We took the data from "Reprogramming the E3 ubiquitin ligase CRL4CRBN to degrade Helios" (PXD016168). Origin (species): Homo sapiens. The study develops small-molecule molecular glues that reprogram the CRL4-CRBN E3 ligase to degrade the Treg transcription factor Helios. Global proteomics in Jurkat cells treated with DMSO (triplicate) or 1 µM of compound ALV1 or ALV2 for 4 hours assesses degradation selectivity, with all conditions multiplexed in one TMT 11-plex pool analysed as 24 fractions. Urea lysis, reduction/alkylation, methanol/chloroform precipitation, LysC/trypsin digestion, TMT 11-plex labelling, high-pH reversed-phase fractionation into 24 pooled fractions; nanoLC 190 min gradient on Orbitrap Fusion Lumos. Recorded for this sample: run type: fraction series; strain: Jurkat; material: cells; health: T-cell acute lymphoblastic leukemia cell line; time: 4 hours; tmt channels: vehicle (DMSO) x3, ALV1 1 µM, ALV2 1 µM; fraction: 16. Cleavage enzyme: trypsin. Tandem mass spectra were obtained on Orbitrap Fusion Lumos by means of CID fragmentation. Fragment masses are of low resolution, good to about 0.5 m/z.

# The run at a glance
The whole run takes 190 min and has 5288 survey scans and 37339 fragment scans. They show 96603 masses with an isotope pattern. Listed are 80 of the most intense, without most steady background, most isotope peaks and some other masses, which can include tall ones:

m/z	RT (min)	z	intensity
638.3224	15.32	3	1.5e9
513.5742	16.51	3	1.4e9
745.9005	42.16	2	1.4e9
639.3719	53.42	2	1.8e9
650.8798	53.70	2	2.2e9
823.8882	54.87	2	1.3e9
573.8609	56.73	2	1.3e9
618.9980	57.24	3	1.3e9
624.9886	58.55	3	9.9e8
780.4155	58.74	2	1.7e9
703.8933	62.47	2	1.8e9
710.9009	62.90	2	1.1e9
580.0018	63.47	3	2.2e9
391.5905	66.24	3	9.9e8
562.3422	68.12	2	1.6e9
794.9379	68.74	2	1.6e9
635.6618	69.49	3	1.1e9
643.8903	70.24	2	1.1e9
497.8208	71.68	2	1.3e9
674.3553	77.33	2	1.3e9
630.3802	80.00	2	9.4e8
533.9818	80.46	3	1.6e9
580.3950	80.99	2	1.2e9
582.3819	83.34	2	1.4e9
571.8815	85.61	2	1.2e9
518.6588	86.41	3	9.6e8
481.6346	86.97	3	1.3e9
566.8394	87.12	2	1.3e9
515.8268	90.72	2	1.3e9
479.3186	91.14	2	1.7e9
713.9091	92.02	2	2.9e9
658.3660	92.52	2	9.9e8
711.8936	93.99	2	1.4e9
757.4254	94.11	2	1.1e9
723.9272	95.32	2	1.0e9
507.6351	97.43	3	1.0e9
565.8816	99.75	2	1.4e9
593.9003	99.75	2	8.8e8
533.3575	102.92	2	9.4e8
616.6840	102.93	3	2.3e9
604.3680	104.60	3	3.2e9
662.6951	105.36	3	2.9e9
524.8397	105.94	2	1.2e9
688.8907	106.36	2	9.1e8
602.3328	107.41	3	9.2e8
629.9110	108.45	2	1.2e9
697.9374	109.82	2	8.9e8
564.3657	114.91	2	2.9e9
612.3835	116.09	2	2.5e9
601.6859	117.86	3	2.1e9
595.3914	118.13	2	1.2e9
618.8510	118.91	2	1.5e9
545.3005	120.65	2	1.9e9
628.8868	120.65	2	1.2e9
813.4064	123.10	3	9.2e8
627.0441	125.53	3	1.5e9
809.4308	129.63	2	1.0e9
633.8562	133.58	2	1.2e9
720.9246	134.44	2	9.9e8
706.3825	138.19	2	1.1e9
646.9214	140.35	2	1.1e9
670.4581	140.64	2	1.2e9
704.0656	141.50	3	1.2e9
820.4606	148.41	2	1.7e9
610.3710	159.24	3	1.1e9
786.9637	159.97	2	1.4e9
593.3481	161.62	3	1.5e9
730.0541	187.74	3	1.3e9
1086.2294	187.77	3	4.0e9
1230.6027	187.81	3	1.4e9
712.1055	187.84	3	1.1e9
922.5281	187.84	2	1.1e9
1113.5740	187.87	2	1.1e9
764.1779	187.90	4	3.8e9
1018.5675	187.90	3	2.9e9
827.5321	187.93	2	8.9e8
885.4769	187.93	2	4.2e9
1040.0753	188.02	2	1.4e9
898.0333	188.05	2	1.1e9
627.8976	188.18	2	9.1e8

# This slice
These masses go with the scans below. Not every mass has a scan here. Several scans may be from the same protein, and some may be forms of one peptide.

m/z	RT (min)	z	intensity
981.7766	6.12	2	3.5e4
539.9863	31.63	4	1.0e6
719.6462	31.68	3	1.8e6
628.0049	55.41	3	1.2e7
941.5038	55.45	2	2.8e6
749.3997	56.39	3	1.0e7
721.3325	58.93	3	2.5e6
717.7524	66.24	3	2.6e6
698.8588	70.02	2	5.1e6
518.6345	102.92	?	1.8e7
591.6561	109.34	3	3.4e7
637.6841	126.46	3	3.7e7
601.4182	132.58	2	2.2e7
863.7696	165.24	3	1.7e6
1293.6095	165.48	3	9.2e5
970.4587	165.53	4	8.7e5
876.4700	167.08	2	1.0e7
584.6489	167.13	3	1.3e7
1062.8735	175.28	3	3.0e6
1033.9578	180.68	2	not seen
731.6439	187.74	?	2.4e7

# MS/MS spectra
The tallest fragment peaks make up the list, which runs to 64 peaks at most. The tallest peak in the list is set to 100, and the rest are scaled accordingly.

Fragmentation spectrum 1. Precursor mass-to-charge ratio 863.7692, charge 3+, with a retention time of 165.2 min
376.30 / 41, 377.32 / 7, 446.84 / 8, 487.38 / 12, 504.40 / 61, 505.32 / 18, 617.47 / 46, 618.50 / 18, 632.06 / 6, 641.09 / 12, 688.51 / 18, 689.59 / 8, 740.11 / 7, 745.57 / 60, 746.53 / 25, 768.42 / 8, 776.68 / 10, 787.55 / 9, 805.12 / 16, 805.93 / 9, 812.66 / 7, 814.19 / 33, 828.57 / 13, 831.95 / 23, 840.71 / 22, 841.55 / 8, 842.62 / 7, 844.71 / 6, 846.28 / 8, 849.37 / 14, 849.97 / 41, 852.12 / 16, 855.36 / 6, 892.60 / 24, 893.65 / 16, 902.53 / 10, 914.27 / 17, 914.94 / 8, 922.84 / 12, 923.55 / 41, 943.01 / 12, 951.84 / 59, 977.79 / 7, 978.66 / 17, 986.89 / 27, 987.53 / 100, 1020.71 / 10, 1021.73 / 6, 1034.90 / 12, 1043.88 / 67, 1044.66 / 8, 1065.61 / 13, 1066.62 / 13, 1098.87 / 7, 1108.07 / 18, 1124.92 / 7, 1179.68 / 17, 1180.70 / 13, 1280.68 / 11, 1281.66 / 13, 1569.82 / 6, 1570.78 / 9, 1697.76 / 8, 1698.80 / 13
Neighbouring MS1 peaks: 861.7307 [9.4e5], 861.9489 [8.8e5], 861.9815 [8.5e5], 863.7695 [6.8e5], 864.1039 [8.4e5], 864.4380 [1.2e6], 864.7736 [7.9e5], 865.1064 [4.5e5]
Putative peptide: [+229.1629]-LLDSEDYNTC[+57.0215]EGAFGALQK[+229.1629], 99%
Peak identities:
1043.88,b17(2+)
504.40,y2
745.57,y5
951.84,b15(2+)
617.47,y3
376.30,y1
814.19,b12(2+)
986.89,b16(2+)
746.53,y5 iso1
892.60,y6
840.71,b13-H2O(2+)
505.32,y2 iso1
688.51,y4
618.50,y3 iso1
1179.68,b8
893.65,y6 iso1
805.12,b12-H2O(2+)
849.37,b13(2+)
1180.70,b8 iso1
1065.61,b7
922.84,b14(2+)
641.09,b9(2+)
487.38,y2-NH3
1280.68,b9
902.53,b6
776.68,b11-H2O(2+)
1020.71,y8
787.55,b5
1697.76,b13
689.59,y4 iso1
446.84,y6(2+)
377.32,y1 iso1
844.71,y13(2+)
1021.73,y8 iso1
632.06,b9-H2O(2+)
1569.82,b11

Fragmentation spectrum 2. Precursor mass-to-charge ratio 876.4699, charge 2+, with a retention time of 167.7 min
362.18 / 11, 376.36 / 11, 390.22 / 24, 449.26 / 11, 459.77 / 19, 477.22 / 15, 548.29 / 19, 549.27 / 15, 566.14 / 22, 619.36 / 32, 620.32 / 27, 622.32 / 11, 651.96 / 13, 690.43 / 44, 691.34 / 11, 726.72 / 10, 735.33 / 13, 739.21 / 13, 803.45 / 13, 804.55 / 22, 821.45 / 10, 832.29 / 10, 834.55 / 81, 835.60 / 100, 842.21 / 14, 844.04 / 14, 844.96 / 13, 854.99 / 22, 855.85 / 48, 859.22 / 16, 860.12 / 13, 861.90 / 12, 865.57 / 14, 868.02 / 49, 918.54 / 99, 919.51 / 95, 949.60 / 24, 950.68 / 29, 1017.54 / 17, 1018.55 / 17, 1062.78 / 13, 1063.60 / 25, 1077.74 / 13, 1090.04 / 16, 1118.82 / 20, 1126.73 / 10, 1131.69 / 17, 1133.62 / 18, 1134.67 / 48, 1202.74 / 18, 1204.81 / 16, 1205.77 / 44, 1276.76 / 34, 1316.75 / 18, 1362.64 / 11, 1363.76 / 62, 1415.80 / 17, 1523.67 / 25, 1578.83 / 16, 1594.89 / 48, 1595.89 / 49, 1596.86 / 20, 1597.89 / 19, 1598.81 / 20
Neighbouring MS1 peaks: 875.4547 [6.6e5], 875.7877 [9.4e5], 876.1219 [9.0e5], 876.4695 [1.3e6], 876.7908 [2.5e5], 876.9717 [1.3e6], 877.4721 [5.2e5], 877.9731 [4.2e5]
Putative peptide: [+229.1629]-C[+57.0215]SAAALDVLANVYR, 99%
Peak identities:
918.54,b7
834.55,y7
690.43,b5
619.36,b4
949.60,y8
390.22,b1
548.29,b3
1133.62,y10
1017.54,b8
1204.81,y11
477.22,b2
803.45,b6
1062.78,y9
449.26,a2
622.32,y5
691.34,b5 iso1
362.18,a1

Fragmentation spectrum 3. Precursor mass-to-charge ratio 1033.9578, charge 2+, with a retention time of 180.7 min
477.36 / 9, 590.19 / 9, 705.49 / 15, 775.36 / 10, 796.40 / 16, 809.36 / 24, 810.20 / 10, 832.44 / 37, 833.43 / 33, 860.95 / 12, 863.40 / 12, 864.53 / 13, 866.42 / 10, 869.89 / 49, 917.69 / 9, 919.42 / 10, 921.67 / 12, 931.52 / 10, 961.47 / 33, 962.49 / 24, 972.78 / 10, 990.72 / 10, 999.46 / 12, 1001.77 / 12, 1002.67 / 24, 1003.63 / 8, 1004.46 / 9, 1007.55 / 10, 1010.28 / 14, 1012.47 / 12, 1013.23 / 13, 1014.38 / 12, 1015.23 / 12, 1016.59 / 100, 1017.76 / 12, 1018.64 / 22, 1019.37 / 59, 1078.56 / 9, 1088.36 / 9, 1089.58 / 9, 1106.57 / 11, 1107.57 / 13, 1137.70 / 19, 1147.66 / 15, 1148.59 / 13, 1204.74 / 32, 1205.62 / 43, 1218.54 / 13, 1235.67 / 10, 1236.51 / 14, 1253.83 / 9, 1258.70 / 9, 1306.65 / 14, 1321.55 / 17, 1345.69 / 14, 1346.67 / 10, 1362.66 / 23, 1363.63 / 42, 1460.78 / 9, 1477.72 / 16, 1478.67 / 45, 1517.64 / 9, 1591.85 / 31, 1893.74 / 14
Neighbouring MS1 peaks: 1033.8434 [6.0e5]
Putative peptide: DDVFLDGTGWEGGDEWIR, 99%
Peak identities:
869.89,y15(2+)
832.44,y7
961.47,y8
1204.74,y10
962.49,y8 iso1
1362.66,y12
1477.72,y13
1147.66,y9
705.49,b6
1345.69,y12-NH3
1148.59,y9 iso1
863.40,b8
1106.57,b10
1346.67,y12-NH3 iso1
775.36,y6
1235.67,b11
1078.56,a10
477.36,b4

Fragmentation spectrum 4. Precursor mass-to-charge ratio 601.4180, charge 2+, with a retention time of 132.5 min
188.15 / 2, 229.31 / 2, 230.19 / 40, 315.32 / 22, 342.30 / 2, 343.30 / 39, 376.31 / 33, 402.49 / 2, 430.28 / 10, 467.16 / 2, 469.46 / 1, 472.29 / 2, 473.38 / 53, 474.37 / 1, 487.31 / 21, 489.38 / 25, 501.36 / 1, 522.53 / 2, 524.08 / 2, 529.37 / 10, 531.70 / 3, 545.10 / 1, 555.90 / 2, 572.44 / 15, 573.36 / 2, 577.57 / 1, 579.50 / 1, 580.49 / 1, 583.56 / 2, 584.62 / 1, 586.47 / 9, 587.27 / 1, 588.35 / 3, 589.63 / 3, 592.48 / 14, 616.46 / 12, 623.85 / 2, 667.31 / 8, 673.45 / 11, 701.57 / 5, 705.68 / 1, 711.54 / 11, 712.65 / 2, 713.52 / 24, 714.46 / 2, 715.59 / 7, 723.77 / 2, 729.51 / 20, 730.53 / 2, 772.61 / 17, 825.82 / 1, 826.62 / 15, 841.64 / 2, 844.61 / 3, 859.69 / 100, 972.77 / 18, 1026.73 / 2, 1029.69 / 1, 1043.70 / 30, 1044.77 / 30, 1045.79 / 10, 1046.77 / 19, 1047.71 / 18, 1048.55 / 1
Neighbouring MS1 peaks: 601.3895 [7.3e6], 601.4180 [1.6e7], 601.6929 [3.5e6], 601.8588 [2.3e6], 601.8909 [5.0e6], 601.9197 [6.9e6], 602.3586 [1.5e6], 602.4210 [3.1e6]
Putative peptide: [+229.1629]-LSGLILK[+229.1629], 45%; else [+229.1629]-ISGIILK[+229.1629], 35%; else [+229.1629]-LSGLLIK[+229.1629], 15%
Leucine and isoleucine cannot be told apart here.
Peak identities (best match):
859.69,y6
343.30,b1
376.31,y1
489.38,y2
713.52,b5
315.32,a1
487.31,b3
772.61,y5
826.62,b6
572.44,a4
592.48,precursor-H2O(2+)
430.28,b2
715.59,y4
402.49,a2
714.46,b5 iso1

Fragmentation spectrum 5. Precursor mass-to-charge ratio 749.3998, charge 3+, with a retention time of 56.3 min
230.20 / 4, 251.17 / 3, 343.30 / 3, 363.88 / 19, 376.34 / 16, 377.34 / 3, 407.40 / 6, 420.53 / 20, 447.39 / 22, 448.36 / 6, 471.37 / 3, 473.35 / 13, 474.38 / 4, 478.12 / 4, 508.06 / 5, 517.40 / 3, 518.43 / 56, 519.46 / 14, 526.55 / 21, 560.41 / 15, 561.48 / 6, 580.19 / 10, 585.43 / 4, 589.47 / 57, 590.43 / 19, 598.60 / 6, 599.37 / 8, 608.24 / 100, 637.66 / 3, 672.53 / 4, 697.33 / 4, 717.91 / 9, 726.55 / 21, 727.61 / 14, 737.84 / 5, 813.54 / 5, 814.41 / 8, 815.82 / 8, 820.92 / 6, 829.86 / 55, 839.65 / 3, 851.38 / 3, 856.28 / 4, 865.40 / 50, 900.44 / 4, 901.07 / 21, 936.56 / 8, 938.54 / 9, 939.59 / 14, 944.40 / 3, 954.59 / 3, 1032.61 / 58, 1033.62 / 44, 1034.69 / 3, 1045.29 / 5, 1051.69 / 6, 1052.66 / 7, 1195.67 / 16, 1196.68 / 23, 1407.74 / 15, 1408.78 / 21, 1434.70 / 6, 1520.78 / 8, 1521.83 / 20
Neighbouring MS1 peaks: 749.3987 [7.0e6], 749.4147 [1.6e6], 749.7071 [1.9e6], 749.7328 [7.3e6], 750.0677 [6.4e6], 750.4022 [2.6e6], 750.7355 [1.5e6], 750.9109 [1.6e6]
Putative peptide: [+229.1629]-IQNSSGTDYPDIHAAAK[+229.1629], 99%
Peak identities:
608.24,y9(2+)
1032.61,b8
589.47,y4
518.43,y3
829.86,b13(2+)
865.40,b14(2+)
1033.62,b8 iso1
447.39,y2
726.55,y5
526.55,y8(2+)
420.53,y6(2+)
363.88,y5(2+)
590.43,y4 iso1
1195.67,b9
376.34,y1
1407.74,b11
519.46,y3 iso1
1520.78,b12
448.36,y2 iso1
598.60,b9(2+)
1051.69,y8
672.53,b4
585.43,b3
377.34,y1 iso1
471.37,b2
839.65,y6
343.30,b1
954.59,y7

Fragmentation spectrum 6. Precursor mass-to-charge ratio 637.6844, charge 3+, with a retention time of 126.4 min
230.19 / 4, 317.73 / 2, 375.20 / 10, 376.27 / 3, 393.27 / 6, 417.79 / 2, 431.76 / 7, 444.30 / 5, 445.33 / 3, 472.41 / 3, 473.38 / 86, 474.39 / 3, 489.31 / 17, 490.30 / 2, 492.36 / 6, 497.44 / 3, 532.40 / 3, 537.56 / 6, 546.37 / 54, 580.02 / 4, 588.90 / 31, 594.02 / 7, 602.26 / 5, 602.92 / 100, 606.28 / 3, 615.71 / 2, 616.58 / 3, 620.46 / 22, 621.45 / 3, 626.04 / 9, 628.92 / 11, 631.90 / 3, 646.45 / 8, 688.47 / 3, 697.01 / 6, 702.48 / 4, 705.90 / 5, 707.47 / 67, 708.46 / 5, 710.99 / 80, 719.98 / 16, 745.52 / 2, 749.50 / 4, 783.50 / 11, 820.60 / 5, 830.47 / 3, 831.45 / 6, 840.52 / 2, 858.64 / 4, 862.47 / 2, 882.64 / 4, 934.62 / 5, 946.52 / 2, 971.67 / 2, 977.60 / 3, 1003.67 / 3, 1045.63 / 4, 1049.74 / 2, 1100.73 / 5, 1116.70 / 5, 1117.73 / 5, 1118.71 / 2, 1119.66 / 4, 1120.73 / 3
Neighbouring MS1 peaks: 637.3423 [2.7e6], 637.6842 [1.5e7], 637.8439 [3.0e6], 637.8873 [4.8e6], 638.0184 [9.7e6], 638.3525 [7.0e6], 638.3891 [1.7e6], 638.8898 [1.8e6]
Putative peptide: [+229.1629]-N[-17.0265]GIHDLDNISFPK[+229.1629], 70%
Peak identities:
602.92,b9(2+)
473.38,y2
710.99,b11-H2O(2+)
707.47,y4
546.37,b8(2+)
620.46,y3
489.31,b7(2+)
719.98,b11(2+)
375.20,b5(2+)
646.45,b10(2+)
431.76,b6(2+)
708.46,y4 iso1
934.62,y6
820.60,y5
749.50,b5
474.39,y2 iso1
621.45,y3 iso1
497.44,b3
977.60,b7
1049.74,y7
862.47,b6
317.73,b4(2+)

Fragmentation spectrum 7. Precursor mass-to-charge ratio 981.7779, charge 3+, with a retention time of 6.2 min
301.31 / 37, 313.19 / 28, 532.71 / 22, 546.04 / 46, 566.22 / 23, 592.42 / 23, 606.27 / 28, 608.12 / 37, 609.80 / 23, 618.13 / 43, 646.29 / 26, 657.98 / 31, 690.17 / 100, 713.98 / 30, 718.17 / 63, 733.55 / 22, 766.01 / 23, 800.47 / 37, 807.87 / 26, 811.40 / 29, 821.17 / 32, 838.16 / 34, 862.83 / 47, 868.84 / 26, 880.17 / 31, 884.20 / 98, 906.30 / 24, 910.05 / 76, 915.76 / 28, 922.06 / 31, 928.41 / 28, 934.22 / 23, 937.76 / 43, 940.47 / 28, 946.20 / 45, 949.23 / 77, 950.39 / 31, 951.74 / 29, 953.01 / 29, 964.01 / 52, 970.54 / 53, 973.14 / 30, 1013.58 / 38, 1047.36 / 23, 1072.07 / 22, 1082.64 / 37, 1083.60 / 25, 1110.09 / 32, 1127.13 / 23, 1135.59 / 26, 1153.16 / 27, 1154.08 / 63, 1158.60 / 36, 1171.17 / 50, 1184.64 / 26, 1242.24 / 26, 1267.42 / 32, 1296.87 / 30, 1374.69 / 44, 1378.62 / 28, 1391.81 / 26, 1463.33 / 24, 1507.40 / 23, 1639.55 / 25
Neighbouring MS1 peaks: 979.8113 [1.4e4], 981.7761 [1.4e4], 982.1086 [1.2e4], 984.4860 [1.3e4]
Putative peptide: not identified

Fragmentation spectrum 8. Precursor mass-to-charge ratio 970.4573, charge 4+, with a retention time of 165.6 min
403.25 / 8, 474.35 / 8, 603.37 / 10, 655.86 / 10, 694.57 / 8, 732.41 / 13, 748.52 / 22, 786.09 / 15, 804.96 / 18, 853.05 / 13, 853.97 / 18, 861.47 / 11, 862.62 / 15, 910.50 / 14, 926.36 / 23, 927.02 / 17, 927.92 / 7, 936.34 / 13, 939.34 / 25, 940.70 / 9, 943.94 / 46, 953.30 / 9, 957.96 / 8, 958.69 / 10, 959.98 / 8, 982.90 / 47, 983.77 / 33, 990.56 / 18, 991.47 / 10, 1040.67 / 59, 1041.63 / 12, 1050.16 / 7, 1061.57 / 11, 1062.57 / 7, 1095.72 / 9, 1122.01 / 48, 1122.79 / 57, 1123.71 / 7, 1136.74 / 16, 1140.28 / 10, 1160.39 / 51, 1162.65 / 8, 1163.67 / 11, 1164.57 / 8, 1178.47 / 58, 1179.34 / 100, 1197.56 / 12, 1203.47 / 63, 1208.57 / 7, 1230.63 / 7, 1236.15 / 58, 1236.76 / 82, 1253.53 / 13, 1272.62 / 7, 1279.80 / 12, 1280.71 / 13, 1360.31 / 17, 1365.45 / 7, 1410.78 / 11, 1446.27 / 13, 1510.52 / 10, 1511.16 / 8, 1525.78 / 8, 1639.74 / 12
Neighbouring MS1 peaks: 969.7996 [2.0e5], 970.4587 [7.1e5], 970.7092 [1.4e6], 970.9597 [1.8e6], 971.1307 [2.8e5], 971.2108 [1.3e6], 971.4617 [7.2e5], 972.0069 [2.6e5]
Putative peptide: [+229.1629]-GSLVVTNGGVEHDLDQIDYIDSC[+57.0215]TAEEEEAEVR, 90%
Peak identities:
1178.47,b20(2+)
1122.01,b19(2+)
982.90,b17(2+)
926.36,b16(2+)
990.56,y8
1136.74,y19(2+)
732.41,y6
861.47,y7
1061.57,y9
958.69,y16(2+)
991.47,y8 iso1
603.37,y5
1095.72,b10-H2O
474.35,y4
403.25,y3
1162.65,y10
1062.57,y9 iso1

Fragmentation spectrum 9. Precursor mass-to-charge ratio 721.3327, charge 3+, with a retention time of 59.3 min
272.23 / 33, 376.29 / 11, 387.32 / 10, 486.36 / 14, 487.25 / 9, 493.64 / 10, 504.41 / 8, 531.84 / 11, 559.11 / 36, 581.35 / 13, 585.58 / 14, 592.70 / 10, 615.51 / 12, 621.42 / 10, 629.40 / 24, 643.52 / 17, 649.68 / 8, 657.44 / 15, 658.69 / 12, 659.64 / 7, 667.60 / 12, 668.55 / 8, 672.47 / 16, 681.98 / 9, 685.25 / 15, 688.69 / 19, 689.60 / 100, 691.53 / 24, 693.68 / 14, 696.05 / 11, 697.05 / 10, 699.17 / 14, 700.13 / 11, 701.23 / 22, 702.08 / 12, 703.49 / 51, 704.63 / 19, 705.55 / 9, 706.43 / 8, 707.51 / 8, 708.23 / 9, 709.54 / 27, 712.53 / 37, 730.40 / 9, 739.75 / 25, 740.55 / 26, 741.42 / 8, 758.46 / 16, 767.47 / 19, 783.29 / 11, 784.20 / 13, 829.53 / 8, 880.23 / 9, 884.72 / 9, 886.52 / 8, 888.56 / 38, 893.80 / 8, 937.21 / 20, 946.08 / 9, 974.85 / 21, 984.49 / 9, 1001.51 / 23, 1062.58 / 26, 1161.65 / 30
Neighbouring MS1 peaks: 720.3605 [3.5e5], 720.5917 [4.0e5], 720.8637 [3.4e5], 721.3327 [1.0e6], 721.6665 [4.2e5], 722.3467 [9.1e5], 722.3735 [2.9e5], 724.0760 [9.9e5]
Putative peptide: TPFPTVTSC[+57.0215]AVDQENQDPR, 99%
Peak identities:
888.56,b16(2+)
272.23,y2
1161.65,b11
1062.58,b10
629.40,y5
1001.51,y8
767.47,b14(2+)
643.52,b6
758.46,y6
581.35,b11(2+)
531.84,b10(2+)
387.32,y3
984.49,y8-NH3
946.08,b17(2+)
886.52,y7

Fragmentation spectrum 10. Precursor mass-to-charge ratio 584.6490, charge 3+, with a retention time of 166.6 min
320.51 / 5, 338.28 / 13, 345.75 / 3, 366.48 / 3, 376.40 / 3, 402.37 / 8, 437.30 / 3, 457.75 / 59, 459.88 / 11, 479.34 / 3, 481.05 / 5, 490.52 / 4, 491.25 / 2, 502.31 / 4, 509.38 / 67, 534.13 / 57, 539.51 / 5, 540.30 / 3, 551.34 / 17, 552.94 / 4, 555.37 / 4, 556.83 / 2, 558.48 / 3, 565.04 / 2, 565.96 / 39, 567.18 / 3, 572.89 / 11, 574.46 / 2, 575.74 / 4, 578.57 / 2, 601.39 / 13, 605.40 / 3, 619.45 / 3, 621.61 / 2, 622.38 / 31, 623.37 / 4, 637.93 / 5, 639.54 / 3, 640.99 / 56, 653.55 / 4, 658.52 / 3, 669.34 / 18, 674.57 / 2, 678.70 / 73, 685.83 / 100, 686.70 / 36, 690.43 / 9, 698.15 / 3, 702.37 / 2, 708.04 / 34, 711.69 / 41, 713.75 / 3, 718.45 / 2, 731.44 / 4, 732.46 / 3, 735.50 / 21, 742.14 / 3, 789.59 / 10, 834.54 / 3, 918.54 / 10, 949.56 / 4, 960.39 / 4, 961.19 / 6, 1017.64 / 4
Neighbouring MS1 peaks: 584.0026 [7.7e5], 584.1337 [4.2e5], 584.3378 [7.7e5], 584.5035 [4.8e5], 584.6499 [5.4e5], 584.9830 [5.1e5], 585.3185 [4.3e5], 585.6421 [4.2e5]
Same neutral mass as scan 2, in a different charge state. Shared peaks include scan 2's b4, b5, b7, b8, y5, y7 and y8.
Putative peptide: [+229.1629]-C[+57.0215]SAAALDVLANVYR, 99%
Peak identities:
509.38,b8(2+)
565.96,b9(2+)
708.04,b12(2+)
622.38,y5
735.50,y6
551.34,y4
338.28,y2
601.39,b4-H2O or b10(2+)
459.88,b7(2+)
918.54,b7
789.59,b13(2+)
690.43,b5
402.37,b6(2+)
1017.64,b8
623.37,y5 iso1
949.56,y8
834.54,y7
619.45,b4
605.40,y5-NH3
437.30,y3
718.45,y6-NH3

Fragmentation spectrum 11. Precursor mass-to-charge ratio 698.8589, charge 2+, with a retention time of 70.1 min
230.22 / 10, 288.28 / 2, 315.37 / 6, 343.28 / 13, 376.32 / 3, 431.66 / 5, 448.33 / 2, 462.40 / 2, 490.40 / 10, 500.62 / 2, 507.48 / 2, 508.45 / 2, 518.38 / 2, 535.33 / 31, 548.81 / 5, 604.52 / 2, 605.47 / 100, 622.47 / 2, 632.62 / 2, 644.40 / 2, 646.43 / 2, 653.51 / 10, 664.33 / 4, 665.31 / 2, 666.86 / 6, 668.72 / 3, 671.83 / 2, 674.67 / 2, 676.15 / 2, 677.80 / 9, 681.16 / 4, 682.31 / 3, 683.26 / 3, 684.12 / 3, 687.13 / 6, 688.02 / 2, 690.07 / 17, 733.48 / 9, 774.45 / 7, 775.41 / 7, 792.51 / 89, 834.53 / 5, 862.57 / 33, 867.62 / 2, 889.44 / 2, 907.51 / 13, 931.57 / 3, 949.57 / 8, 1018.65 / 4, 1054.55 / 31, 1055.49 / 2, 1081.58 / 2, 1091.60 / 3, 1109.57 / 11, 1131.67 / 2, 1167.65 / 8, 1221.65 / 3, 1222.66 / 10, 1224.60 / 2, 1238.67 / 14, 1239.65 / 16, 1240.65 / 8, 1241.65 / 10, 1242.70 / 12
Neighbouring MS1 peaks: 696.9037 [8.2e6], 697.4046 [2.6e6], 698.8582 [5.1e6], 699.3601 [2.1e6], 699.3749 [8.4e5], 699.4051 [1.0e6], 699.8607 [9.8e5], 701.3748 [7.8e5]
Putative peptide: [+229.1629]-LFDQESC[+57.0215]IR, 99%
Peak identities:
605.47,b3
792.51,y6
862.57,b5
535.33,y4
1054.55,y8
690.07,precursor-H2O(2+)
907.51,y7
343.28,b1
1109.57,b7
1222.66,b8
490.40,b2
733.48,b4
949.57,b6
775.41,y6-NH3
774.45,y6-H2O
315.37,a1
834.53,a5
664.33,y5
931.57,b6-H2O
1091.60,b7-H2O
1055.49,y8 iso1
518.38,y4-NH3
462.40,a2
448.33,y3
889.44,y7-H2O
288.28,y2
646.43,y5-H2O

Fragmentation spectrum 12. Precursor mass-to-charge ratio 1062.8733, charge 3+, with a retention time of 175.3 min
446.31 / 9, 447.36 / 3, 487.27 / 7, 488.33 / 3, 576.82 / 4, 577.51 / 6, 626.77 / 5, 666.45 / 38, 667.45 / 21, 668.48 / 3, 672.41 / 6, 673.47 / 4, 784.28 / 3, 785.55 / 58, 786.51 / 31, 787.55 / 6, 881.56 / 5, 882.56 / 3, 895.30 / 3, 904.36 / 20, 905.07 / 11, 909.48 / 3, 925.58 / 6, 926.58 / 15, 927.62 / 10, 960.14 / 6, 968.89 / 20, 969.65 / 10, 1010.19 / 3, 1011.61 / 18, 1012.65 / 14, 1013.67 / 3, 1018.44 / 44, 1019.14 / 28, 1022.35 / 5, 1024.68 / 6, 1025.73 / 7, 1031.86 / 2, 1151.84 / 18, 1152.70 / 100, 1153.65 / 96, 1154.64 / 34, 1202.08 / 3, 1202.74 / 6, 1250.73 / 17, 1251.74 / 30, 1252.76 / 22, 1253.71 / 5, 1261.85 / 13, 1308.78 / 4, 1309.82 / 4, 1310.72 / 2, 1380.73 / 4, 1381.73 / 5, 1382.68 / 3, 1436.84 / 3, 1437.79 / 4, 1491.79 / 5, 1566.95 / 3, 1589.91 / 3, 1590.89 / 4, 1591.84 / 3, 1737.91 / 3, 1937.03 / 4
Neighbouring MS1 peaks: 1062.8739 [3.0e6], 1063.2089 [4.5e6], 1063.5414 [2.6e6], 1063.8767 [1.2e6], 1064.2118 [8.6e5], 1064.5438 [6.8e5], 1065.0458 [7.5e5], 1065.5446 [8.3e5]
Putative peptide: [+229.1629]-SEPEIPEPSLQEQLEVPEPYPPAEPR, 90%
Peak identities:
1152.70,y10
785.55,b5
1018.44,b16(2+)
666.45,y6
786.51,b5 iso1
1251.74,y11
1252.76,y11 iso1
667.45,y6 iso1
904.36,b14(2+)
968.89,b15(2+)
1011.61,b7
926.58,y8
1012.65,b7 iso1
927.62,y8 iso1
446.31,b2
672.41,b4
576.82,y10(2+)
1380.73,y12
1309.82,b21(2+)
1308.78,b10
909.48,y8-NH3
1436.84,b11
447.36,b2 iso1

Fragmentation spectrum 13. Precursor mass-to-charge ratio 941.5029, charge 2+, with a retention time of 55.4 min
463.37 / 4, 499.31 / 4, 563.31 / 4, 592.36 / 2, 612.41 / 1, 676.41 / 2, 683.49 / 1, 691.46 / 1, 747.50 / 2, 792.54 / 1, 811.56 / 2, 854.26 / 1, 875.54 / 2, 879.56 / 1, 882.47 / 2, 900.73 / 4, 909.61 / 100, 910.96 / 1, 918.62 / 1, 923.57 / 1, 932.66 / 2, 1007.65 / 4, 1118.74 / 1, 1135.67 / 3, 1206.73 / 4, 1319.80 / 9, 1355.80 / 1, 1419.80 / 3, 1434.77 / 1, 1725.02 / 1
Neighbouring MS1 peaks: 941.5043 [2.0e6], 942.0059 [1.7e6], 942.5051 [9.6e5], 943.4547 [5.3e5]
Putative peptide: [+229.1629]-AM[+15.9949]DLAQAGSTVESK[+229.1629], 99%
Peak identities:
1319.80,y11
1007.65,y8
563.31,b3
463.37,y2
1206.73,y10
1135.67,y9
1419.80,b12
875.54,b6
592.36,y3
932.66,precursor-H2O(2+)
676.41,b4
747.50,b5
792.54,y5
879.56,y6
691.46,y4

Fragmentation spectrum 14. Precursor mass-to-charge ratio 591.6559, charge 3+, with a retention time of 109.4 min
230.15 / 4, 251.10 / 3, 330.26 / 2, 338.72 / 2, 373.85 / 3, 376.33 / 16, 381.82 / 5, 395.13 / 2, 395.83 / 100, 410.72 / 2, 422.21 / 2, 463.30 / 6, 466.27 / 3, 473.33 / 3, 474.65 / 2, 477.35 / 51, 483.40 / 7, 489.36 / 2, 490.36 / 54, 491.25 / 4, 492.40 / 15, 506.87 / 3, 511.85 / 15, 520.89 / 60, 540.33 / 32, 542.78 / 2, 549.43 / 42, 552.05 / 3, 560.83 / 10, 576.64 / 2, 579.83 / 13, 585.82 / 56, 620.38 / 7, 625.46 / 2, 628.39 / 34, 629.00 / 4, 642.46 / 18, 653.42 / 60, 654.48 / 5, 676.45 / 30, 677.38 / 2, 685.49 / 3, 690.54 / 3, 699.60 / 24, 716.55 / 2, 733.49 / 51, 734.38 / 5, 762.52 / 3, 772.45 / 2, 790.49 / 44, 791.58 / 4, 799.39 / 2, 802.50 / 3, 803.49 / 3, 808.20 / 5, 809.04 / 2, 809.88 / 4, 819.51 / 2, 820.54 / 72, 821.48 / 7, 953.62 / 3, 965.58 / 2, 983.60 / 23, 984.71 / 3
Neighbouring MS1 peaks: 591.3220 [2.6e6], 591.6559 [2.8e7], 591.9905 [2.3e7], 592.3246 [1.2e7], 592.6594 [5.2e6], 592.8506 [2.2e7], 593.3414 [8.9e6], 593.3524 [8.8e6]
Putative peptide: [+229.1629]-YFIHYSGWNK[+229.1629], 99%
Peak identities:
395.83,b4(2+)
820.54,y5
520.89,b6(2+)
653.42,b3
585.82,precursor-H2O(3+)
490.36,y2
733.49,y4
477.35,b5(2+)
790.49,b4
549.43,b7(2+)
540.33,b2
676.45,y3
699.60,b9(2+)
983.60,y6
642.46,b8(2+)
376.33,y1
511.85,b6-H2O(2+)
492.40,y6(2+)
560.83,y7(2+)
821.48,y5 iso1
734.38,y4 iso1
654.48,b3 iso1
791.58,b4 iso1
491.25,y2 iso1
473.33,y2-NH3
802.50,y5-H2O
762.52,a4
984.71,y6 iso1
953.62,b5
677.38,y3 iso1

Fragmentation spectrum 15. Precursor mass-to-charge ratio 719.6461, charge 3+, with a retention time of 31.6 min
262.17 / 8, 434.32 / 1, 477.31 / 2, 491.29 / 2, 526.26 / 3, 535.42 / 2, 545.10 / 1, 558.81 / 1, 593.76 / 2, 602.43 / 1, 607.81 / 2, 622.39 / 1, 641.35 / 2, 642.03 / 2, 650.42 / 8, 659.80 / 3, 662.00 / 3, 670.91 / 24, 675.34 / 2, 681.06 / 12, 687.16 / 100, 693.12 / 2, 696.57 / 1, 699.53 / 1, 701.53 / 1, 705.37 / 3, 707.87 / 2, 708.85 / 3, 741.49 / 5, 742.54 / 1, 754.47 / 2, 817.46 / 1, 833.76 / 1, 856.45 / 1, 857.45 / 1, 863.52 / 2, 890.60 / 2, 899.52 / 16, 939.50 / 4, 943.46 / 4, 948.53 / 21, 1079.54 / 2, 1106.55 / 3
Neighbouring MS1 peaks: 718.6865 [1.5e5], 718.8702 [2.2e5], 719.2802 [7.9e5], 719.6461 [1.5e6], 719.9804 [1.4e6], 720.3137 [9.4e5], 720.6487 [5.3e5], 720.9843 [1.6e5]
Putative peptide: [+229.1629]-GFTDS[+79.9663]PHYSDHLNDSR, 99%
Peak identities:
687.16,precursor-H3PO4(3+)
670.91,y11(2+)
948.53,b14(2+)
899.52,b14-H3PO4(2+)
262.17,y2
650.42,b4
741.49,y6
943.46,y8
939.50,b14-H2O(2+)
659.80,b10-H3PO4(2+)
708.85,b10(2+)
526.26,b7(2+)
1106.55,y9
705.37,y12-H3PO4(2+)
754.47,y12(2+)
477.31,b7-H3PO4(2+)
535.42,b3
742.54,y6 iso1

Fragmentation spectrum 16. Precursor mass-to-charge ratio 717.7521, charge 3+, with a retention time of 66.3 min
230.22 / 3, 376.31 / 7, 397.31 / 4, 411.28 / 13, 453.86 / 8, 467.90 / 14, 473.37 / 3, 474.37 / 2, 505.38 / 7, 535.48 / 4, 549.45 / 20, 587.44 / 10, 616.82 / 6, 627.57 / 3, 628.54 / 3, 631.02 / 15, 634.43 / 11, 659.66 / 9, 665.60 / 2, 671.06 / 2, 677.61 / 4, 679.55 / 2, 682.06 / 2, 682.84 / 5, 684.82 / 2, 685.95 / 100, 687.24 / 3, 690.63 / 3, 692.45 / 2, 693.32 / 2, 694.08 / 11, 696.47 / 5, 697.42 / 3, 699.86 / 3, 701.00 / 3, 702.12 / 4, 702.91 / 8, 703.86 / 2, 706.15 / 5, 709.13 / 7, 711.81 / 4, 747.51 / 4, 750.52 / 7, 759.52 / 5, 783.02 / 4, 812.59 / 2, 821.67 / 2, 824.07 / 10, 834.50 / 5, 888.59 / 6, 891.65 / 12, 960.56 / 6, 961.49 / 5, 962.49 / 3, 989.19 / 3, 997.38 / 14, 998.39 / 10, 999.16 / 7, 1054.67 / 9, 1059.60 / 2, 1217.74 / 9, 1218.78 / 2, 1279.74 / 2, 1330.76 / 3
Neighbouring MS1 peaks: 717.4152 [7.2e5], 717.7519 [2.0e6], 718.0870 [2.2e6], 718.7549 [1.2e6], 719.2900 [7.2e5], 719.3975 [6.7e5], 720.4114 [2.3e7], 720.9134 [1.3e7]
Putative peptide: [+229.1629]-K[+229.1629]PHIYYGSLEEK[+229.1629], 99%
Peak identities:
549.45,b5(2+)
631.02,b6(2+)
467.90,b4(2+)
411.28,b3(2+)
891.65,y6
634.43,y3
694.08,b8-H2O(2+)
587.44,b1
824.07,b10(2+)
1054.67,y7
1217.74,y8
659.66,b7(2+)
702.91,b8(2+)
376.31,y1
750.52,b9-H2O(2+)
505.38,y2
888.59,b11(2+)
759.52,b9(2+)
834.50,y5
747.51,y4
783.02,y11(2+)
1330.76,y9
1218.78,y8 iso1
821.67,b3

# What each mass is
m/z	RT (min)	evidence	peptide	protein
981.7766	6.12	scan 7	unknown	-
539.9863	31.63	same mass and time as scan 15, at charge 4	[+229.1629]-GFTDS[+79.9663]PHYSDHLNDSR	TCF12
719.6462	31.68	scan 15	[+229.1629]-GFTDS[+79.9663]PHYSDHLNDSR	TCF12
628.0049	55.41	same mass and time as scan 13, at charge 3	[+229.1629]-AM[+15.9949]DLAQAGSTVESK[+229.1629]	RRP12
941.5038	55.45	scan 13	[+229.1629]-AM[+15.9949]DLAQAGSTVESK[+229.1629]	RRP12
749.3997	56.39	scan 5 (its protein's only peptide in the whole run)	[+229.1629]-IQNSSGTDYPDIHAAAK[+229.1629]	KNTC1 (rests on one peptide)
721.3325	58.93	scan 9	TPFPTVTSC[+57.0215]AVDQENQDPR	TROAP
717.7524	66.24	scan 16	[+229.1629]-K[+229.1629]PHIYYGSLEEK[+229.1629]	PRPF4
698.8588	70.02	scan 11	[+229.1629]-LFDQESC[+57.0215]IR	TROAP
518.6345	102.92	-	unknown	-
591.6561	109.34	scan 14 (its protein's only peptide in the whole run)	[+229.1629]-YFIHYSGWNK[+229.1629]	MORF4L1 (rests on one peptide)
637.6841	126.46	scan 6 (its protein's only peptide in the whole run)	[+229.1629]-N[-17.0265]GIHDLDNISFPK[+229.1629] (uncertain)	PSMB2, if the peptide is right (rests on one peptide)
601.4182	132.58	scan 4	[+229.1629]-LSGLILK[+229.1629] (I or L uncertain)	TNPO1 (or a close relative)
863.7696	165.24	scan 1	[+229.1629]-LLDSEDYNTC[+57.0215]EGAFGALQK[+229.1629]	TNPO1
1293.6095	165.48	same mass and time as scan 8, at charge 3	[+229.1629]-GSLVVTNGGVEHDLDQIDYIDSC[+57.0215]TAEEEEAEVR	LRCH3
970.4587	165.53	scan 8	[+229.1629]-GSLVVTNGGVEHDLDQIDYIDSC[+57.0215]TAEEEEAEVR	LRCH3
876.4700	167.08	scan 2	[+229.1629]-C[+57.0215]SAAALDVLANVYR	TNPO1
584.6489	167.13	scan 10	[+229.1629]-C[+57.0215]SAAALDVLANVYR	TNPO1
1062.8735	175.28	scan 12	[+229.1629]-SEPEIPEPSLQEQLEVPEPYPPAEPR	TROAP
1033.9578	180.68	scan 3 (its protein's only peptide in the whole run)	DDVFLDGTGWEGGDEWIR	AVL9 (rests on one peptide)
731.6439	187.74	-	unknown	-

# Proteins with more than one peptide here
- Scans 1, 2, 4 and 10: 3 peptides of Transportin-1 (TNPO1, Q92973). These scans cover residues 75-81, 144-162 and 386-399 of its 898 residues. 1 of the peptides could also come from a close relative.
- Scans 9, 11 and 12: 3 peptides of Tastin (TROAP, Q12815). These scans cover residues 30-48, 395-403 and 529-554 of its 778 residues.